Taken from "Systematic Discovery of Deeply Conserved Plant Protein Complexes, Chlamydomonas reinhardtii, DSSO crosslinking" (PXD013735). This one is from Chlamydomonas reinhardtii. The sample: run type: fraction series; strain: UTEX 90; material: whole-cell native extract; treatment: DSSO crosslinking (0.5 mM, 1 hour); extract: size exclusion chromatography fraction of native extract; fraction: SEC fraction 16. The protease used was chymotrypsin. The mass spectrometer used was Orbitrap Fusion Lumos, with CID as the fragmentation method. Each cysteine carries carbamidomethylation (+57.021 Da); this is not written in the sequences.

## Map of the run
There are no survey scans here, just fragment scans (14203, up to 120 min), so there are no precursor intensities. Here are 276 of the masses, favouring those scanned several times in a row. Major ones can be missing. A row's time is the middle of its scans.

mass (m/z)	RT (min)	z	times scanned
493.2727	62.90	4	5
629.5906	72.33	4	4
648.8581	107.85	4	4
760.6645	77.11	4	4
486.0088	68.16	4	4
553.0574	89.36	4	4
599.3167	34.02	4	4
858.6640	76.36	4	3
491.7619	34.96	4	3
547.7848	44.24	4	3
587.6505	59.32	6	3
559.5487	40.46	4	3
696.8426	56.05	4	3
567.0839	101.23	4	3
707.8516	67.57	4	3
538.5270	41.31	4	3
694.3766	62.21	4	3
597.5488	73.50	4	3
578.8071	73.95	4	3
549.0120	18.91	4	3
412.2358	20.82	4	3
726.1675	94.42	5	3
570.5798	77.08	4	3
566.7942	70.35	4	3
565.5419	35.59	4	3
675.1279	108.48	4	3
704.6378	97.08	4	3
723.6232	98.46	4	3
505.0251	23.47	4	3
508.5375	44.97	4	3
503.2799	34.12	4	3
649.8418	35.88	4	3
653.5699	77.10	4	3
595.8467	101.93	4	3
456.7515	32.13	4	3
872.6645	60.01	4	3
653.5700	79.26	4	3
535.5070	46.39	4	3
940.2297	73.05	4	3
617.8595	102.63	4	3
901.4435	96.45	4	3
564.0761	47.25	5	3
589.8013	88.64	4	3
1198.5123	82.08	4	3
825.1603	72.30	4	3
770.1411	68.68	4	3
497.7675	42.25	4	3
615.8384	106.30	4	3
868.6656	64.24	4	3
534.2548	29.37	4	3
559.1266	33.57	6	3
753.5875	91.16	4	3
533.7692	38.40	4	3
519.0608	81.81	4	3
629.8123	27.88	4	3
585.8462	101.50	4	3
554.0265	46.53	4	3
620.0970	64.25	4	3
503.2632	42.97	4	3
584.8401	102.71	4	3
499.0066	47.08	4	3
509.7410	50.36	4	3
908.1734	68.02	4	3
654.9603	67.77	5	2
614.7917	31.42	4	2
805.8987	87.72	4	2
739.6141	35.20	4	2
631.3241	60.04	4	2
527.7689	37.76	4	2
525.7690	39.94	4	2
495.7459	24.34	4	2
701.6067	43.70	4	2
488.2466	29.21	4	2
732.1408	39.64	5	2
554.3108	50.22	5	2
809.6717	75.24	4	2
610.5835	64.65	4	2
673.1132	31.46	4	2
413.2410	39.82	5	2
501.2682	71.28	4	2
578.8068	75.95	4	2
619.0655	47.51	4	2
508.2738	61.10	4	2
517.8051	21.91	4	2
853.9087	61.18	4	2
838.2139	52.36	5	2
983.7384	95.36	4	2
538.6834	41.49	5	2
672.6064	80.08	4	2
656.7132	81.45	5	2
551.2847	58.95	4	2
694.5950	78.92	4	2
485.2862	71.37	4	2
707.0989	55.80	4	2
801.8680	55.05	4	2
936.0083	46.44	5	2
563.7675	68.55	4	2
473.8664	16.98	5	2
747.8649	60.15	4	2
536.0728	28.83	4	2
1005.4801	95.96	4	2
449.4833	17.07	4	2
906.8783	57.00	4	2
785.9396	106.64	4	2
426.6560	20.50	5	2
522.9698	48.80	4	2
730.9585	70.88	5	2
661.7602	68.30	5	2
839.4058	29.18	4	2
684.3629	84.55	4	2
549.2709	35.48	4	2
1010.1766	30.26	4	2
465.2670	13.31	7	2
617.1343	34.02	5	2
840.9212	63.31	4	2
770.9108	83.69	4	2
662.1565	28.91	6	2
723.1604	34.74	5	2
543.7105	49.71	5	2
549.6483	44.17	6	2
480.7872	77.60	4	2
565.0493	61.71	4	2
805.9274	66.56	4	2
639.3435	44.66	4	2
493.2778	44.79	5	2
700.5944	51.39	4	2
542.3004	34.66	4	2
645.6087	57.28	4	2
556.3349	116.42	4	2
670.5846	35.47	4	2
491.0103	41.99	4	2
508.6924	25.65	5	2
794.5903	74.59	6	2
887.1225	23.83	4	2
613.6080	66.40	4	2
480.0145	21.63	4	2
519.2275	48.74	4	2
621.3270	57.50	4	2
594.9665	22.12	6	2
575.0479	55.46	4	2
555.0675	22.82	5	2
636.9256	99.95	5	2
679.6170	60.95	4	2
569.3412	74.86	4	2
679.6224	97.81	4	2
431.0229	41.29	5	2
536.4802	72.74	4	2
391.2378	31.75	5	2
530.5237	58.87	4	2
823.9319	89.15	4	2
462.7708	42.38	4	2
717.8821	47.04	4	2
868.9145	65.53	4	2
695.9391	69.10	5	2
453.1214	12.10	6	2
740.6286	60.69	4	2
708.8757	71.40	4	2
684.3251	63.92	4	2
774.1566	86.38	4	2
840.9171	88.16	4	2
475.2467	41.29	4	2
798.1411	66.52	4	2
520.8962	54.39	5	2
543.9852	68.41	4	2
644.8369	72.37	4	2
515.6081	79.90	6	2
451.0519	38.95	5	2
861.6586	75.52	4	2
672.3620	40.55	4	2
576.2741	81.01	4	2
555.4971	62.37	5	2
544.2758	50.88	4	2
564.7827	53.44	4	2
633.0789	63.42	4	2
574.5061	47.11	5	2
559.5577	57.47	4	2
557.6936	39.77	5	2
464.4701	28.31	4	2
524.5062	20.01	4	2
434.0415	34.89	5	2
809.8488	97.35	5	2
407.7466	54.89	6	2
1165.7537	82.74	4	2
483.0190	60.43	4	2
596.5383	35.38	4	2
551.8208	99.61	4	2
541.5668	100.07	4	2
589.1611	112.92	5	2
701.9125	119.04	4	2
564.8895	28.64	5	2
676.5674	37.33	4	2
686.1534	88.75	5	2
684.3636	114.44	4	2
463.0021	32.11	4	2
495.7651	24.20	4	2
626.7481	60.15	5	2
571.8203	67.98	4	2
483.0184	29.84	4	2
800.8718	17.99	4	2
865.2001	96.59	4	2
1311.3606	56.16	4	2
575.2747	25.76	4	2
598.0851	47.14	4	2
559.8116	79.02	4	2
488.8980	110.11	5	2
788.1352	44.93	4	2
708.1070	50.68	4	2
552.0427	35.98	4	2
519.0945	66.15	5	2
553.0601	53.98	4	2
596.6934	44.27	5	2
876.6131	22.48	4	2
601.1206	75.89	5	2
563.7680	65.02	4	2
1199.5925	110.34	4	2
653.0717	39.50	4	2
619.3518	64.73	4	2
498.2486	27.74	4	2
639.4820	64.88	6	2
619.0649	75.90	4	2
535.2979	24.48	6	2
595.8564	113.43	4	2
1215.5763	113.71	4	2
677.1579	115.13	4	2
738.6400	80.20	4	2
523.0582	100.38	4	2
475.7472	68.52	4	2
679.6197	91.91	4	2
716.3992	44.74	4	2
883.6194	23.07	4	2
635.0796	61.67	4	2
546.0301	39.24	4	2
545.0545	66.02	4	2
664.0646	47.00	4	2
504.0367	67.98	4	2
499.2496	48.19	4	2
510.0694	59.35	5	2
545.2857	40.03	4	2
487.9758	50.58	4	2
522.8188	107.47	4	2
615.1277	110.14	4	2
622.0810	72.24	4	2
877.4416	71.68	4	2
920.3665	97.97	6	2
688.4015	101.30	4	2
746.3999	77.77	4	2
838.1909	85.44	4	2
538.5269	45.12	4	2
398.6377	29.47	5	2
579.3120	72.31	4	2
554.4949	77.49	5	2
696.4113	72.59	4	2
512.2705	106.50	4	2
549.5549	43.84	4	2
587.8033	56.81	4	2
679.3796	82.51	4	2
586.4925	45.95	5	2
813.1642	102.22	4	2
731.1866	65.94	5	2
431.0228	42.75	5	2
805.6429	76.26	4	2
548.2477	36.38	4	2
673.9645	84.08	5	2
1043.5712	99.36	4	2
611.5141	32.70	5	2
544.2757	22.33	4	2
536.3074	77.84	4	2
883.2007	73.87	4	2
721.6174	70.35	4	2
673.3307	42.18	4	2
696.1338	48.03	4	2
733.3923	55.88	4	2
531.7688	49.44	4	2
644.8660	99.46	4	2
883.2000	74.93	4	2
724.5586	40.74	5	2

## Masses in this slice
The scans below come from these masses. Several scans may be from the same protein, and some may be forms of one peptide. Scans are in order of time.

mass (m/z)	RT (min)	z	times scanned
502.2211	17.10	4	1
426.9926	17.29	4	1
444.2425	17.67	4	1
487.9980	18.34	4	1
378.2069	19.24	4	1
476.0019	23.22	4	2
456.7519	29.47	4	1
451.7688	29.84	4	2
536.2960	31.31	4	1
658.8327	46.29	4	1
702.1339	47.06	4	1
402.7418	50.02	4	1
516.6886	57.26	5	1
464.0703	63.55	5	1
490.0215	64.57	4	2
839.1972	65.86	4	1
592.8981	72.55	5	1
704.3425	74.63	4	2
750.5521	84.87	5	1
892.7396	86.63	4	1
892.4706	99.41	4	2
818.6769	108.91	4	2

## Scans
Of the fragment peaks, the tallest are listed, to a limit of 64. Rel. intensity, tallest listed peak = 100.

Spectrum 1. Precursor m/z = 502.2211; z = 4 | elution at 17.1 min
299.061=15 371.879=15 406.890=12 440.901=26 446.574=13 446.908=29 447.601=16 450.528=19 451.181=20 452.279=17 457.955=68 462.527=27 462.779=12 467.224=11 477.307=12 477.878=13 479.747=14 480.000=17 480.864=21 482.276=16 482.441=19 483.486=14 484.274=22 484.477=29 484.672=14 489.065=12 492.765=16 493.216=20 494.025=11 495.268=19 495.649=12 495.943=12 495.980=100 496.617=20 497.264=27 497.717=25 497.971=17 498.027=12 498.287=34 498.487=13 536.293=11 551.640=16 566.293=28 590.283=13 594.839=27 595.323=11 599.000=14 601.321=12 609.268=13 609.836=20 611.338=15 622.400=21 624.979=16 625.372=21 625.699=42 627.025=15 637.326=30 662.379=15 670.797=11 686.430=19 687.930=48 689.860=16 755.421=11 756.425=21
Match: SGRRM[Oxidation]CDATGTCAVREY
Confidence: weak, 60%
Assignments: 637.326 y5 | 566.293 y4 | 497.717 parent-18^4+ | 480.864 b13^3+ | 497.971 parent-17^4+ | 467.224 y3

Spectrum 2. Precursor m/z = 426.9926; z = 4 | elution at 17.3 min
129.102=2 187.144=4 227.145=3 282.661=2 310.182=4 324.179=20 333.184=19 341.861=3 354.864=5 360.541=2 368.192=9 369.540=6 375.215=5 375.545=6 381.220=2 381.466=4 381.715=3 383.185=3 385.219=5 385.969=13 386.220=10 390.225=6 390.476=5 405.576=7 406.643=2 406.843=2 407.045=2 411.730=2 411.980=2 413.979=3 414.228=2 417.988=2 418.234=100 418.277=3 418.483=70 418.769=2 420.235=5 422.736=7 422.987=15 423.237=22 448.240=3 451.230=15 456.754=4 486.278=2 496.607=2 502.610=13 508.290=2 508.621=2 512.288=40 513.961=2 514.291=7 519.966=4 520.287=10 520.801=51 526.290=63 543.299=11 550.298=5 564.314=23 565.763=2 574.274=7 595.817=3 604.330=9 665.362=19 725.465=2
Match: KANAIGRNSKTIREF
Confidence: very strong, 99%
Assignments: 526.290 y14^3+ | 520.801 b10^2+ | 512.288 b10-17^2+ | 564.314 y4 | 423.237 parent-17^4+ iso2 | 324.179 y5-18^2+ | 333.184 y5^2+ | 665.362 y5 | 451.230 y3 | 422.987 parent-17^4+ iso1 | 502.610 y13^3+ | 604.330 y10^2+ | 368.192 b4-17 | 422.736 parent-17^4+ | 385.219 b4 | 456.754 b9^2+ | 448.240 b9-17^2+ | 595.817 y10-17^2+ | 513.961 b14^3+ | 486.278 internal RNSK | 381.220 b11^3+ | 282.661 y4^2+

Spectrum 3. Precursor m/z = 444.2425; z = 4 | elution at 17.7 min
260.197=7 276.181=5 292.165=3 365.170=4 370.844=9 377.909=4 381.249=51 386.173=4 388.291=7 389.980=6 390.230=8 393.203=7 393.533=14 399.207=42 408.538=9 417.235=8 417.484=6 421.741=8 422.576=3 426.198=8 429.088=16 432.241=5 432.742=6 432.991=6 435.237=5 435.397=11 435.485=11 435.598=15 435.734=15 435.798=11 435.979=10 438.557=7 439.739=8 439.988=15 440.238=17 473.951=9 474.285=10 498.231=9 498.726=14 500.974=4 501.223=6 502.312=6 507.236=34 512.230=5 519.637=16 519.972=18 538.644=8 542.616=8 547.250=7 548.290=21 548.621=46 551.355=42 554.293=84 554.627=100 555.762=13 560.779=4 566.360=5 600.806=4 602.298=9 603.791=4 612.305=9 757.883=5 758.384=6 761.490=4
Match: CGHCKKLEPIYKKL
Confidence: very strong, 99%
Assignments: 381.249 y6^2+ | 551.355 y4 | 507.236 b8^2+ | 548.290 b13^3+ | 519.972 y12^3+ iso1 | 440.238 parent-17^4+ iso1 | 519.637 y12^3+ | 439.988 parent-17^4+ | 498.726 b8-17^2+ | 555.762 b9^2+ | 474.285 y11^3+ iso1 | 370.844 b9^3+ | 498.231 b8-18^2+ | 612.305 b10^2+ | 473.951 y11^3+ | 408.538 b10^3+ | 538.644 y13^3+ | 439.739 parent-18^4+ | 390.230 y12^4+ iso1 | 388.291 y3 | 547.250 b9-17^2+ | 260.197 y2 | 389.980 y12^4+ | 502.312 y8^2+ | 758.384 b12^2+ iso1 | 276.181 y4^2+ | 757.883 b12^2+ | 566.360 y9^2+ | 603.791 b10-17^2+ | 386.173 b6^2+ | 761.490 y6 | 377.909 y9^3+

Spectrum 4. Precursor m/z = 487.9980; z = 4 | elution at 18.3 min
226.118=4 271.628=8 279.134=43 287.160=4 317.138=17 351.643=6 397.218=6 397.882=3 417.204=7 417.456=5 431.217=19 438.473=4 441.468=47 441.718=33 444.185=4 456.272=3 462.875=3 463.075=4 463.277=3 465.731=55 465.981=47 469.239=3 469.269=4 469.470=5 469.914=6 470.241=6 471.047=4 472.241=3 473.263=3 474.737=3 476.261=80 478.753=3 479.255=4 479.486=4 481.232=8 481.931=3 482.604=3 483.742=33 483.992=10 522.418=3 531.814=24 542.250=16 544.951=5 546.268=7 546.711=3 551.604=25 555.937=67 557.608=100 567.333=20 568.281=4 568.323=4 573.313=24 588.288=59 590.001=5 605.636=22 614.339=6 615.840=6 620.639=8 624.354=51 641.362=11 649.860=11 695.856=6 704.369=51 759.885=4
Match: RCPQCNAPKRRFVPY
Confidence: strong, 90%
Assignments: 704.369 y11^2+ | 624.354 y10^2+ | 279.134 y2 | 483.742 parent-17^4+ | 531.814 y8^2+ | 567.333 y9^2+ | 317.138 b2 | 542.250 b4 | 483.992 parent-17^4+ iso1 | 271.628 b4^2+ | 615.840 y10-17^2+ | 351.643 b5^2+ | 469.914 y11^3+ | 695.856 y11-17^2+ | 544.951 y13^3+ | 444.185 b7^2+ | 759.885 y12-17^2+

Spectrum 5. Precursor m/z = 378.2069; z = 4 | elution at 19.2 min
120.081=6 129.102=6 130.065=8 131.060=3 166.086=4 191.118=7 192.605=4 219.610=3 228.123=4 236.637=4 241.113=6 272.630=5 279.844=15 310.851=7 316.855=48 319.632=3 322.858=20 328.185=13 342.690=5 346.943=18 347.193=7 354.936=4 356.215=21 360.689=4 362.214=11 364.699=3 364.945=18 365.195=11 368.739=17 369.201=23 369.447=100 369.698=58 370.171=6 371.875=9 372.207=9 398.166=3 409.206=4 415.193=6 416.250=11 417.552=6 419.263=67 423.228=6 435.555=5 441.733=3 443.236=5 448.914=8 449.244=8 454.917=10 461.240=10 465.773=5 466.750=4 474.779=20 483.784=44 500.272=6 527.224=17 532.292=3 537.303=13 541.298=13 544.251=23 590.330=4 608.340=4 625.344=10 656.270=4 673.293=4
Match: KNWDETVKKSKF
Confidence: very strong, 99%
Assignments: 419.263 y7^2+ | 483.784 y8^2+ | 544.251 b4 | 322.858 y8^3+ | 474.779 y8-18^2+ | 527.224 b4-17 | 368.739 y6^2+ | 279.844 y7^3+ | 541.298 y9^2+ | 461.240 y11^3+ | 449.244 b11^3+ iso1 | 448.914 b11^3+ | 120.081 F immonium | 423.228 y10^3+ | 272.630 b4^2+ | 656.270 b5-17 | 166.086 y1 | 673.293 b5 | 532.292 y9-18^2+

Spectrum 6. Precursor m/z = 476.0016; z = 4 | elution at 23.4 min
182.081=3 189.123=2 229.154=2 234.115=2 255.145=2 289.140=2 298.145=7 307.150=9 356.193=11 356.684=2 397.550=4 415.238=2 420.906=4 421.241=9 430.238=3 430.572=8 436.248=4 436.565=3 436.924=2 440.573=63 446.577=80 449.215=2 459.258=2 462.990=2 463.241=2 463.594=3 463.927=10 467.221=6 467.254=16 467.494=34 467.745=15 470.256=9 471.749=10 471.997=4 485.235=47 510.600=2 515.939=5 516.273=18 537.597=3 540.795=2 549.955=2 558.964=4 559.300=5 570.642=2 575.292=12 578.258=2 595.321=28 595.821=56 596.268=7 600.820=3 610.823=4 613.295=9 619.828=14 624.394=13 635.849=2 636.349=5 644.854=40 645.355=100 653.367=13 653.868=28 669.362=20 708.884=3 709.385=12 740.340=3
Match: IIRSINHPEEVQETVH
Confidence: strong, 90%
Assignments: 485.235 y4 | 644.854 b11^2+ | 595.321 b10^2+ | 356.193 y3 | 471.749 parent-17^4+ | 307.150 y5^2+ | 613.295 y5 | 596.268 y5-17 | 298.145 y5-18^2+ | 467.221 y4-18 | 515.939 b13^3+ | 471.997 parent-17^4+ iso1 | 430.238 b11^3+ | 708.884 b12^2+ | 234.115 y4-18^2+ | 635.849 b11-18^2+ | 255.145 y2 | 356.684 y6^2+

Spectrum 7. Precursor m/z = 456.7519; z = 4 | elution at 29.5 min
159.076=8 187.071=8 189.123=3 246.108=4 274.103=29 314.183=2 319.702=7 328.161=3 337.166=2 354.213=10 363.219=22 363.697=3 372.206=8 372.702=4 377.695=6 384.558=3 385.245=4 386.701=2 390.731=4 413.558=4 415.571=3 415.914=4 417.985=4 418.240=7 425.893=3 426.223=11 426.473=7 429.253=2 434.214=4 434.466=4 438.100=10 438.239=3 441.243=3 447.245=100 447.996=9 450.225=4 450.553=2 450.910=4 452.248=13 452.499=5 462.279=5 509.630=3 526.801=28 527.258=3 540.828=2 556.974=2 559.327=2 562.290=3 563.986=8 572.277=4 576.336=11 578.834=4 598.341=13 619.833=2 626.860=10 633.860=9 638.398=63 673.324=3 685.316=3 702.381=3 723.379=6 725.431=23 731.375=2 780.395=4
Match: AGRGTETVEQITRRLH
Confidence: strong, 90%
Assignments: 526.801 y8^2+ | 452.248 parent-18^4+ | 576.336 y9^2+ | 626.860 y10^2+ | 418.240 y10^3+ | 377.695 b8-18^2+ | 462.279 y7^2+ | 452.499 parent-17^4+ | 572.277 b6 | 328.161 b7-18^2+ | 384.558 y9^3+ | 673.324 b7 | 556.974 b15^3+ | 337.166 b7^2+ | 386.701 b8^2+

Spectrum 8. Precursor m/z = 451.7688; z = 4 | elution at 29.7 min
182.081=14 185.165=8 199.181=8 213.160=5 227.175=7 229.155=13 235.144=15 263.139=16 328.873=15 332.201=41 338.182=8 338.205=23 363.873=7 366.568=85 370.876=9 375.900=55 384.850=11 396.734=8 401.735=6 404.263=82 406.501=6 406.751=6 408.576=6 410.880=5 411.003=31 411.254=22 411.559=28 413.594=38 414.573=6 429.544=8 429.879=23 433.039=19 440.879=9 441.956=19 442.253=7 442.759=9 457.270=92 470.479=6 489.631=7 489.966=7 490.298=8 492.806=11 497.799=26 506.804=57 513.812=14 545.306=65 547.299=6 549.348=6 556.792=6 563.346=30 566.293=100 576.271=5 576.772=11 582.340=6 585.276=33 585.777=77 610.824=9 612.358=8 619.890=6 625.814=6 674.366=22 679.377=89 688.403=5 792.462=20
Match: RRINSGTKVILLDRY
Confidence: strong, 90%
Assignments: 566.293 y4 | 457.270 b8^2+ | 679.377 y5 | 506.804 b9^2+ | 375.900 b10^3+ | 413.594 b11^3+ | 563.346 b10^2+ | 497.799 b9-18^2+ | 338.205 b9^3+ | 792.462 y6 | 182.081 y1 | 338.182 y2 | 199.181 internal IL-28 | 185.165 internal VI-28 | 396.734 y6^2+ | 490.298 b13^3+ iso2 | 489.966 b13^3+ iso1 | 227.175 internal IL | 489.631 b13^3+ | 619.890 b11^2+ | 213.160 internal VI

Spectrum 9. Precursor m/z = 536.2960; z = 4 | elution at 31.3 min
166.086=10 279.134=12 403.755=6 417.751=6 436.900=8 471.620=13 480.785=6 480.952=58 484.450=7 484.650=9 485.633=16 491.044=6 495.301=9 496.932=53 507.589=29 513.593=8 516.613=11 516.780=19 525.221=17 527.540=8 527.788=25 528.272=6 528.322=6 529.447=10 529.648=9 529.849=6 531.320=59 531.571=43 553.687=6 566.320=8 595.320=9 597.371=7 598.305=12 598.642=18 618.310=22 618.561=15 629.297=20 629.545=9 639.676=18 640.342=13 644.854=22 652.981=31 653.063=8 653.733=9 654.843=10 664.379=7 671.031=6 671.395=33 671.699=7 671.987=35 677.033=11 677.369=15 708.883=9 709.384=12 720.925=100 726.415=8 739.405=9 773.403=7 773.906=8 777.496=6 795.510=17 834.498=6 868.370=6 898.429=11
Against scan 6, the neutral mass is about 241.18 Da heavier. Recurring here: that scan's b10^2+, b11^2+ and b12^2+. Shifted by that mass: that scan's y3 to 597.371 (y5 here), y4 to 726.415 (y6 here).
Match: IIRSINHPEEVQETVHKL
Confidence: strong, 90%
Assignments: 644.854 b11^2+ | 677.369 y17^3+ iso1 | 709.384 y6-17 | 677.033 y17^3+ | 654.843 y11^2+ | 708.883 b12^2+ | 595.320 b10^2+ | 436.900 y11^3+ | 773.906 b13^2+ iso1 | 726.415 y6 | 597.371 y5 | 773.403 b13^2+ | 671.031 b17^3+ | 834.498 b7 | 417.751 b7^2+

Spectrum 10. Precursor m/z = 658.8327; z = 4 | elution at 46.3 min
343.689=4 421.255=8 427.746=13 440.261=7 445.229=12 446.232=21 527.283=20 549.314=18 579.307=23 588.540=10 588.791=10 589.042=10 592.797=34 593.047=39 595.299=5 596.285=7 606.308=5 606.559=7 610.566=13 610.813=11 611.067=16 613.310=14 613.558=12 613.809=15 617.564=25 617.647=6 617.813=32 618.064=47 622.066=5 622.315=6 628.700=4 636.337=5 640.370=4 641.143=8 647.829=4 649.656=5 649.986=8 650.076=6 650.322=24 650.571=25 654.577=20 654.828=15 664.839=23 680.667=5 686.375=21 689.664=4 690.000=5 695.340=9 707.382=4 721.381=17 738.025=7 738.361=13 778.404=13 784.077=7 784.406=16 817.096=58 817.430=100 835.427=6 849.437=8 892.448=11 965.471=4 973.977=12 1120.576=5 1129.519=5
Match: RARVPGIEYDNGLNNNYHQRVF
Confidence: very strong, 99%
Assignments: 579.307 b10^2+ | 664.839 b12^2+ | 686.375 y5 | 654.577 parent-17^4+ | 549.314 y4 | 721.381 b13^2+ | 654.828 parent-17^4+ iso1 | 738.361 y12^2+ | 778.404 b14^2+ | 973.977 b17^2+ | 892.448 b16^2+ | 695.340 b18^3+ | 421.255 y3 | 849.437 y6 | 649.986 b17^3+ iso1 | 738.025 b19^3+ | 596.285 y9^2+ | 440.261 b8^2+ | 835.427 b15^2+ | 595.299 b16^3+ | 649.656 b17^3+ | 343.689 y5^2+ | 965.471 b17-17^2+

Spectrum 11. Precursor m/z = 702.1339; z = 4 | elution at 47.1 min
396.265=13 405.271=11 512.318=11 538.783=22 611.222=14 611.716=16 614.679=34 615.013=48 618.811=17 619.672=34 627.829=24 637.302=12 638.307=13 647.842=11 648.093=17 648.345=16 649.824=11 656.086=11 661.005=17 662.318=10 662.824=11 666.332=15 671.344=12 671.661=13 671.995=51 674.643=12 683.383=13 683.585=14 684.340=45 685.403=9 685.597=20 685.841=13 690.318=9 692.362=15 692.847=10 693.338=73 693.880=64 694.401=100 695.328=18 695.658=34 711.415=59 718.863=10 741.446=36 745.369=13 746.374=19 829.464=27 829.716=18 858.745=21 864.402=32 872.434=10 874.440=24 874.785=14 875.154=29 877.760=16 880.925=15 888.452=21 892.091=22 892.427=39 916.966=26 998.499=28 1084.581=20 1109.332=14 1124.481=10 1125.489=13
Match: VRVINKVYGPIEIPCTGSQPTKGKY via the M+1 peak
Confidence: strong, 90%
Assignments: 741.446 b13^2+ | 875.154 b24^3+ | 998.499 y18^2+ | 916.966 y17^2+ | 888.452 y16^2+ | 396.265 b7-18^2+ | 662.824 y12^2+ iso1 | 405.271 b7^2+ | 662.318 y12^2+ | 718.863 y13^2+

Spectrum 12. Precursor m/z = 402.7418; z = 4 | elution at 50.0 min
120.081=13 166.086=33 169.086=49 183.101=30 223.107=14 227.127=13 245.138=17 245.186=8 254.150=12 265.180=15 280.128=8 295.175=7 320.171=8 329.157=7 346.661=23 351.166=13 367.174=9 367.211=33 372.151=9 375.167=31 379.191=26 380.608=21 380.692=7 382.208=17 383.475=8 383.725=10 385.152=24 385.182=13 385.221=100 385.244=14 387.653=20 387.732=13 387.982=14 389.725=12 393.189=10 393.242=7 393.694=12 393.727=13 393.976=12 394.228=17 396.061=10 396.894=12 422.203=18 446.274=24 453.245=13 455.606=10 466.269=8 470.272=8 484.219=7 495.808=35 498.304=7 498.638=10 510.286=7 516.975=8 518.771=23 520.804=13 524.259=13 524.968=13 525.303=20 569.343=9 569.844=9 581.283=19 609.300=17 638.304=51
Match: NKLNFVRVINKVY via the M+1 peak
Confidence: strong, 90%
Assignments: 495.808 y8^2+ | 446.274 y7^2+ | 120.081 F immonium | 227.127 b4-17^2+ | 453.245 b4-17 | 455.606 y11^3+ | 498.638 y12^3+ iso1 | 569.844 y9^2+ iso1 | 569.343 y9^2+ | 470.272 b4 | 498.304 y12^3+

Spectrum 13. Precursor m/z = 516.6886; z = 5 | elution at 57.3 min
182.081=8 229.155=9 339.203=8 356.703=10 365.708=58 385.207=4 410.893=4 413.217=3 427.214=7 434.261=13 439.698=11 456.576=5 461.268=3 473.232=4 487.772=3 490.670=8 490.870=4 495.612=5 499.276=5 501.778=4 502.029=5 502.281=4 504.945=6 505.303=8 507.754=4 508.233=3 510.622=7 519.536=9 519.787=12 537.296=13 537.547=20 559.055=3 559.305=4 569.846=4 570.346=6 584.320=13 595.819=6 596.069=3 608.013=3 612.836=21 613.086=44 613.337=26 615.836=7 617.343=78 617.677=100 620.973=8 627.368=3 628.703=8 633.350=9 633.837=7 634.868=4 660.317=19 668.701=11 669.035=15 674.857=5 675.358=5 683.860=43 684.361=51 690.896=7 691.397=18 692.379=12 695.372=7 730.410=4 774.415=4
Match: IDIRAIREKEASGVPDVPGAASSKL
Confidence: strong, 90%
Assignments: 617.677 b17^3+ iso1 | 617.343 b17^3+ | 365.708 y8^2+ | 669.035 b19^3+ iso1 | 434.261 y4 | 584.320 b16^3+ | 692.379 b20^3+ | 668.701 b19^3+ | 356.703 y8-18^2+ | 505.303 y5 | 633.837 y14-18^2+ | 730.410 y8 | 559.305 y6-17

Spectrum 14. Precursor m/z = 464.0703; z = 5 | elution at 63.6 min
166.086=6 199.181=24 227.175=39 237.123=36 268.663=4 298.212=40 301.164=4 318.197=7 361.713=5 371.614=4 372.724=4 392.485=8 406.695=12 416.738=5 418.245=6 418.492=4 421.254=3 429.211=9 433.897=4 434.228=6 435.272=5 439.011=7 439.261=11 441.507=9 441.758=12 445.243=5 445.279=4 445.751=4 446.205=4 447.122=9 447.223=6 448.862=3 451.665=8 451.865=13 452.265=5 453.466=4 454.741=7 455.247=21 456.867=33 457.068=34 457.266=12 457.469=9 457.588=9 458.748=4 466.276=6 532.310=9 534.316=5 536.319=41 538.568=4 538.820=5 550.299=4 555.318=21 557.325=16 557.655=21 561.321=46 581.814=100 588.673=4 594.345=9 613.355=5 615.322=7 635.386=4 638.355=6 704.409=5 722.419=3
Match: VTQKKVQDKLIDPTSVTRLF
Confidence: strong, 90%
Assignments: 561.321 b15^3+ | 536.319 y4 | 439.261 b4-18 | 532.310 b14^3+ | 594.345 b16^3+ | 318.197 y5^2+ | 166.086 y1 | 418.245 y3-17 | 466.276 b12^3+ | 704.409 y6-18 | 435.272 y3 | 361.713 y6^2+ | 268.663 y4^2+ | 635.386 y5 | 722.419 y6

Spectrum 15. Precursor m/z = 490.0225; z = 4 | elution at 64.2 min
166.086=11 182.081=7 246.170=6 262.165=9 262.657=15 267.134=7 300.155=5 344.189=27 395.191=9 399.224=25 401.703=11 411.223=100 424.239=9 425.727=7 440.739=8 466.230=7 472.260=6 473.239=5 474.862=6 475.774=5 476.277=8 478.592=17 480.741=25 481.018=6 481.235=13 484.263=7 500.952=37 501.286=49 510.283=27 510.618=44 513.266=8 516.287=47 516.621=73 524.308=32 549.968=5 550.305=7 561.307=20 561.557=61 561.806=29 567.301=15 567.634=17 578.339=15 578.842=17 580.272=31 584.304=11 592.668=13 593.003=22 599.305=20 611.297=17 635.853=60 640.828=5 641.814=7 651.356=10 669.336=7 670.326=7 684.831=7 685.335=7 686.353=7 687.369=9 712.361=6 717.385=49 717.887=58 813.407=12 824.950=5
Match: RLTLDEKVTVDYITKY
Confidence: strong, 90%
Assignments: 411.223 y3 | 516.621 b13^3+ iso1 | 635.853 b11^2+ | 717.887 b12^2+ iso1 | 717.385 b12^2+ | 516.287 b13^3+ | 524.308 y4 | 344.189 y5^2+ | 593.003 b15^3+ iso1 | 578.842 b10^2+ iso1 | 478.592 b12^3+ | 578.339 b10^2+ | 262.657 y4^2+ | 592.668 b15^3+ | 401.703 y6^2+ | 687.369 y5 | 424.239 b11^3+ | 550.305 b14^3+ iso1 | 182.081 y1 | 549.968 b14^3+

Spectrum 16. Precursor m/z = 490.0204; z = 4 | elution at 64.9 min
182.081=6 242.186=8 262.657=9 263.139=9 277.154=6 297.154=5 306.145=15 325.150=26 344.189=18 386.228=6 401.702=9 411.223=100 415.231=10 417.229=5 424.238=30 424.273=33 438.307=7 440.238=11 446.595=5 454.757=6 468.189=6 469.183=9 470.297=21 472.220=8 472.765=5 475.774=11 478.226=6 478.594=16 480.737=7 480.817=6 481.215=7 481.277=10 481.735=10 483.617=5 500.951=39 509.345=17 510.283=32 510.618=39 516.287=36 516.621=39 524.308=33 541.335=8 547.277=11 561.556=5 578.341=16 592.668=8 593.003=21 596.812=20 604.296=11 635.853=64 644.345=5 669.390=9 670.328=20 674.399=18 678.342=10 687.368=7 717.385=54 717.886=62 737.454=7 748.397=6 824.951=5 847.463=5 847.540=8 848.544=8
Same precursor as scan 15. Recurring here: that scan's b15^3+, y1, y3, y4, y4^2+, y5, y5^2+ and y6^2+.
Match: RLTLDEKVTVDYITKY
Confidence: strong, 90%
Assignments: 411.223 y3 | 635.853 b11^2+ | 717.886 b12^2+ iso1 | 717.385 b12^2+ | 516.621 b13^3+ iso1 | 516.287 b13^3+ | 524.308 y4 | 424.238 b11^3+ | 344.189 y5^2+ | 478.594 b12^3+ | 578.341 b10^2+ | 401.702 y6^2+ | 262.657 y4^2+ | 592.668 b15^3+ | 687.368 y5 | 182.081 y1

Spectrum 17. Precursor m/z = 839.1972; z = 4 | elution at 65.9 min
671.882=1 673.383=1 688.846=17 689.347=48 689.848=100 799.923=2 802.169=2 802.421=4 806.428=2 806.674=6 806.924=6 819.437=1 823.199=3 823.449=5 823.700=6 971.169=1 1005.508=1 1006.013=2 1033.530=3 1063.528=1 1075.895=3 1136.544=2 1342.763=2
Match: KKVDSVIIAKM[Oxidation]DGTENEHPEIEVKGFPTIL
Confidence: weak, 60%
Assignments: 823.700 parent-64^4+ iso2 | 823.449 parent-64^4+ iso1 | 1075.895 y29^3+ | 823.199 parent-64^4+ | 1136.544 y20^2+ | 1006.013 y18^2+ iso1 | 1342.763 y12 | 671.882 y12^2+ | 1005.508 y18^2+ | 971.169 b26^3+

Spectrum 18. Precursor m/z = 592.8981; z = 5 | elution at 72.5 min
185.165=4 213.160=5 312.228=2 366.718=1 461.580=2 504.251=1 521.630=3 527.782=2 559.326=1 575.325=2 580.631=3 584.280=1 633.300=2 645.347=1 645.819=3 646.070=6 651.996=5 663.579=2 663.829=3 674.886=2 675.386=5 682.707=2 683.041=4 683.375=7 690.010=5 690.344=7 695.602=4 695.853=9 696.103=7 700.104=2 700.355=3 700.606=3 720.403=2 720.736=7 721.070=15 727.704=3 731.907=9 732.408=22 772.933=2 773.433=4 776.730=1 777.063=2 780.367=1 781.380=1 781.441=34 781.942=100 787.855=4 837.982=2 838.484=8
Match: ARTNGRDAIVRGDLEDVDNLFHDAKY
Confidence: strong, 90%
Assignments: 690.344 b19^3+ iso1 | 690.010 b19^3+ | 651.996 b18^3+ | 580.631 b16^3+ | 727.704 b20^3+ | 777.063 b21^3+ iso1 | 633.300 y5 | 461.580 b13^3+ | 780.367 y6 | 504.251 y8^2+ | 776.730 b21^3+

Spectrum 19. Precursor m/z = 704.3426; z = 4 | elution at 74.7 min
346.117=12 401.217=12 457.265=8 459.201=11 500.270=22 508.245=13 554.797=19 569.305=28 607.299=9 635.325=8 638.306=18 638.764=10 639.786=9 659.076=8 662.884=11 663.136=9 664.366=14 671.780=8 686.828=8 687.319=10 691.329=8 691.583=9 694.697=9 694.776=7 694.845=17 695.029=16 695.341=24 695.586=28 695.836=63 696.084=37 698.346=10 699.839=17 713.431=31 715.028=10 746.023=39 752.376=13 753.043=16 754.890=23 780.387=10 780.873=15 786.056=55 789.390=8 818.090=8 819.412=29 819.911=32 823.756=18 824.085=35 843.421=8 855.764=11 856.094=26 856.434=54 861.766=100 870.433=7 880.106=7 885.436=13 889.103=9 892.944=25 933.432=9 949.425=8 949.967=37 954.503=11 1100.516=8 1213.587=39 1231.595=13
Match: CANLTNNKNFEIEEWRDKVIGTY
Confidence: very strong, 99%
Assignments: 861.766 y21^3+ | 786.056 y19^3+ | 949.967 y15^2+ | 824.085 y20^3+ iso1 | 819.911 y13^2+ iso1 | 819.412 y13^2+ | 569.305 y9^2+ | 892.944 y14^2+ | 754.890 y12^2+ | 823.756 y20^3+ | 699.839 parent-18^4+ | 752.376 y18^3+ | 885.436 y22^3+ | 346.117 b3 | 459.201 b4 | 698.346 y11^2+

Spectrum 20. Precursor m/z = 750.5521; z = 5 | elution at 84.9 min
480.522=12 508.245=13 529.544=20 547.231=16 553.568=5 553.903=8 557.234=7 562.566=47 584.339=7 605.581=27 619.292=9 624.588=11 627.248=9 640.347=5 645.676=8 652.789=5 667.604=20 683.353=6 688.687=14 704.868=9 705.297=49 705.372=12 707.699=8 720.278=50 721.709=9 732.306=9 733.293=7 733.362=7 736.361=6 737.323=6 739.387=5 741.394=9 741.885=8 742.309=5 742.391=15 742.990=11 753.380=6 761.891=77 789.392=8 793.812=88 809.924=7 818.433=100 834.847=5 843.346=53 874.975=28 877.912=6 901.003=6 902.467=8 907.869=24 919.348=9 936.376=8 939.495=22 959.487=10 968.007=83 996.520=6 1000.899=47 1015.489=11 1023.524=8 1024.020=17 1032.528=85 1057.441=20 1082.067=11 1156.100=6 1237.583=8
Match: HSVADEHGDASM[Oxidation]ADFVEGELLNEQVEAVKKVSEY
Confidence: strong, 90%
Assignments: 818.433 y14^2+ | 793.812 b15^2+ | 1032.528 y18^2+ | 968.007 y17^2+ | 761.891 y13^2+ | 843.346 b16^2+ | 720.278 b14^2+ | 705.297 b20^3+ | 1000.899 b19^2+ | 562.566 b16^3+ | 874.975 y15^2+ | 605.581 b17^3+ | 907.869 b17^2+ | 939.495 y16^2+ | 1057.441 b20^2+ | 529.544 b15^3+ | 667.604 b19^3+ | 1024.020 y18-17^2+ | 688.687 y18^3+ | 480.522 b14^3+ | 705.372 y12^2+ iso1 | 1082.067 y19^2+ | 742.990 b21^3+ | 624.588 b18^3+ | 959.487 y17-17^2+ | 721.709 y19^3+ | 627.248 b12^2+ | 704.868 y12^2+ | 1023.524 y18-18^2+ | 936.376 b18^2+ | 645.676 y17^3+ | 809.924 y14-17^2+ | 753.380 y13-17^2+ | 640.347 y11^2+

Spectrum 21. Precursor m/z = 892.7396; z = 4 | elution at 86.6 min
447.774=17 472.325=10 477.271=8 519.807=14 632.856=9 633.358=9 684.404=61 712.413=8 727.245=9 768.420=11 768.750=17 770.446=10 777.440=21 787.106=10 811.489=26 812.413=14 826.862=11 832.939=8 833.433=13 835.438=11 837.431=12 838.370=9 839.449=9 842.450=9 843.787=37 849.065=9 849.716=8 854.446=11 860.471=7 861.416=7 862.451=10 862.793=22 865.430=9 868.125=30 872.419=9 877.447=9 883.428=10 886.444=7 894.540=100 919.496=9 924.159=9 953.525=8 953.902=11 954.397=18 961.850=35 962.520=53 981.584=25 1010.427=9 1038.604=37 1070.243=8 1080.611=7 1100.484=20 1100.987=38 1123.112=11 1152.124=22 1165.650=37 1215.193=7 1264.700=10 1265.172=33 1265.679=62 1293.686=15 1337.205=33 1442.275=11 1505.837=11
Match: TAIAGRAAVGLGPEPGM[Oxidation]VPERVVLEDAPLPDIRAL via the M+1 peak
Confidence: moderate, 80%
Could also be: TAIAGRAAVGLGPEP[Oxidation]GMVPERVVLEDAPLPDIRAL via the M+1 peak - very weak, 5%
Assignments (first sequence): 894.540 y8 | 1265.679 y23^2+ iso1 | 684.404 y6 | 843.787 y23^3+ | 1038.604 b12 | 961.850 b29^3+ | 1265.172 y23^2+ | 1337.205 b27^2+ | 868.125 b26^3+ | 981.584 b11 | 1152.124 y21^2+ | 862.793 y24^3+ | 447.774 y8^2+ | 768.750 y21^3+ iso1 | 1293.686 y24^2+ | 519.807 b12^2+ | 833.433 b18^2+ iso1 | 1123.112 b23^2+ | 768.420 y21^3+ | 1442.275 b29^2+ | 472.325 y4 | 1264.700 b14 | 924.159 b28^3+ | 919.496 y26^3+ | 633.358 b14^2+ iso1 | 632.856 b14^2+ | 1070.243 b32^3+ | 832.939 b18^2+ | 712.413 b8 | 1080.611 y10

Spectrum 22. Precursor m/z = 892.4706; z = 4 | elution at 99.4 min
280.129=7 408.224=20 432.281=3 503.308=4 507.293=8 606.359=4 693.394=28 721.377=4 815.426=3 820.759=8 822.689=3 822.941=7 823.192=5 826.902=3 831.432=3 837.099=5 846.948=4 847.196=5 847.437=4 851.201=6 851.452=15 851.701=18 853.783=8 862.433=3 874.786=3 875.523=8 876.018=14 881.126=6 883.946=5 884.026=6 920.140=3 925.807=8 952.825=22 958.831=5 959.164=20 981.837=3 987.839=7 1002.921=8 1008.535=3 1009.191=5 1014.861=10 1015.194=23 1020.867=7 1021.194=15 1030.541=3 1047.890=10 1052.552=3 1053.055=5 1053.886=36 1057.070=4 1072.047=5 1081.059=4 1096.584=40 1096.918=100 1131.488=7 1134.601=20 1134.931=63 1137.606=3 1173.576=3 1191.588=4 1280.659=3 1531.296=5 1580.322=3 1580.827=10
Match: AAKTEDVVFVQTTSADVAKAAGLDAVDTVSVVKNF
Confidence: strong, 90%
Assignments: 1096.918 b33^3+ iso1 | 1134.931 b34^3+ iso1 | 1096.584 b33^3+ | 1053.886 b32^3+ | 693.394 y6 | 1134.601 b34^3+ | 408.224 y3 | 1021.194 b31^3+ iso1 | 1580.827 b32^2+ iso1 | 820.759 b25^3+ | 507.293 y4 | 853.783 b26^3+ | 925.807 b28^3+ | 1020.867 b31^3+ | 987.839 b30^3+ | 280.129 y2 | 958.831 b29^3+ | 1053.055 b21^2+ iso1 | 1072.047 b22-18^2+ | 606.359 y5 | 1081.059 b22^2+ | 1137.606 b23^2+ | 1580.322 b32^2+ | 1052.552 b21^2+ | 1008.535 y9

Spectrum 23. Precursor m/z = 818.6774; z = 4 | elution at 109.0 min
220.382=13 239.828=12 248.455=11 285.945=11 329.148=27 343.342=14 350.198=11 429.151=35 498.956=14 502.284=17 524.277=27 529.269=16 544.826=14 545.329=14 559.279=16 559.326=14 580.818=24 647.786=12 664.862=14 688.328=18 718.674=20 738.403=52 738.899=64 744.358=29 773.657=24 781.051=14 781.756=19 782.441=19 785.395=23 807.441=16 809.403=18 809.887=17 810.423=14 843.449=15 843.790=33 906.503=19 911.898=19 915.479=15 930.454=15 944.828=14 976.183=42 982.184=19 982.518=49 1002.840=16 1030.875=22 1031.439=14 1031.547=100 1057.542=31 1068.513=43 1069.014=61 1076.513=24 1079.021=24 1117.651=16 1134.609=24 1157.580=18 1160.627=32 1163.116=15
Match: VPVPDSANLGPLPAFPSPASSIQVVSGSASIFY
Confidence: weak, 60%
Assignments: 1160.627 b12 | 744.358 y7 | 329.148 y2 | 1157.580 y11 | 529.269 y4 | 930.454 y9

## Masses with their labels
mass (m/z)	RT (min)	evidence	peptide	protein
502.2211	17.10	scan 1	SGRRM[Oxidation]CDATGTCAVREY (uncertain)	Peptidase M11 gametolysin domain-containing protein (A0A2K3DP12), if the peptide is right
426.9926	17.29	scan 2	KANAIGRNSKTIREF	Proteasome subunit alpha type (A8HQI6)
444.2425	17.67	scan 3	CGHCKKLEPIYKKL	PDI
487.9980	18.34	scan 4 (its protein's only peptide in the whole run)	RCPQCNAPKRRFVPY	Uncharacterized protein (A8IKN8) (rests on one peptide)
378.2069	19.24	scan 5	KNWDETVKKSKF	PDI
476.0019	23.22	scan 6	IIRSINHPEEVQETVH	Elongation factor 3 (A8ISZ1)
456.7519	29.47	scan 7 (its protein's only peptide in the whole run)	AGRGTETVEQITRRLH	Guanylate kinase 1 (A0A2K3DEF1) (rests on one peptide)
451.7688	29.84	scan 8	RRINSGTKVILLDRY	CaS
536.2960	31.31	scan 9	IIRSINHPEEVQETVHKL	Elongation factor 3 (A8ISZ1)
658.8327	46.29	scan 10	RARVPGIEYDNGLNNNYHQRVF	Peptidase M11 gametolysin domain-containing protein (A0A2K3DP12)
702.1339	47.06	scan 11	VRVINKVYGPIEIPCTGSQPTKGKY via the M+1 peak	Peptidase M11 gametolysin domain-containing protein (A0A2K3DP12)
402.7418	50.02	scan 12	NKLNFVRVINKVY via the M+1 peak	Peptidase M11 gametolysin domain-containing protein (A0A2K3DP12)
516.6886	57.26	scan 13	IDIRAIREKEASGVPDVPGAASSKL	CaS
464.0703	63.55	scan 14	VTQKKVQDKLIDPTSVTRLF	Proteasome subunit alpha type (A8IRE2)
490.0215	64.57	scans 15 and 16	RLTLDEKVTVDYITKY	Proteasome subunit alpha type (A8HQI6)
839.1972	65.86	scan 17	KKVDSVIIAKM[Oxidation]DGTENEHPEIEVKGFPTIL (uncertain)	PDI, if the peptide is right
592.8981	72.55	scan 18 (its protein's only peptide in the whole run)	ARTNGRDAIVRGDLEDVDNLFHDAKY	RuvB-like helicase (A8J4W8) (rests on one peptide)
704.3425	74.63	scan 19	CANLTNNKNFEIEEWRDKVIGTY	Elongation factor 3 (A8ISZ1)
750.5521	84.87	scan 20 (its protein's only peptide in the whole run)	HSVADEHGDASM[Oxidation]ADFVEGELLNEQVEAVKKVSEY	Fer1 (rests on one peptide)
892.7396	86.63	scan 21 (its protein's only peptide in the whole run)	TAIAGRAAVGLGPEPGM[Oxidation]VPERVVLEDAPLPDIRAL via the M+1 peak (site uncertain)	Guanylate kinase 1 (A0A2K3DEF1) (rests on one peptide)
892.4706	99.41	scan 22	AAKTEDVVFVQTTSADVAKAAGLDAVDTVSVVKNF	PDI
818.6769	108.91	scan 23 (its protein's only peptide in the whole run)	VPVPDSANLGPLPAFPSPASSIQVVSGSASIFY (uncertain)	Uncharacterized protein (A0A2K3DL28), if the peptide is right (rests on one peptide)

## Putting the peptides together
- Scans 2, 15 and 16: 2 peptides of Proteasome subunit alpha type (CHLRE_01g030850v5, A8HQI6). These scans cover residues 97-112 and 159-173 of its 254 residues.
- Scans 3, 5 and 22: 3 peptides of Protein disulfide-isomerase (PDI, O48949). These scans cover residues 57-68, 199-233 and 423-436 of its 532 residues. Scan 17 may belong here too.
- Scans 6, 9 and 19: 3 peptides of Elongation factor 3 (CHLRE_04g222700v5, A8ISZ1). These scans cover residues 225-242 and 382-404 of its 1053 residues.
- Scans 7 and 21: 2 peptides of Guanylate kinase 1 (CHLRE_09g394102v5, A0A2K3DEF1). These scans cover residues 175-190 and 222-256 of its 592 residues.
- Scans 8 and 13: 2 peptides of Calcium sensing receptor (CaS, Q75T33). These scans cover residues 234-258 and 294-308 of its 378 residues.
- Scans 10, 11 and 12: 3 peptides of Peptidase M11 gametolysin domain-containing protein (CHLRE_06g278165v5, A0A2K3DP12). These scans cover residues 294-323 and 536-557 of its 735 residues. Scan 1 may belong here too.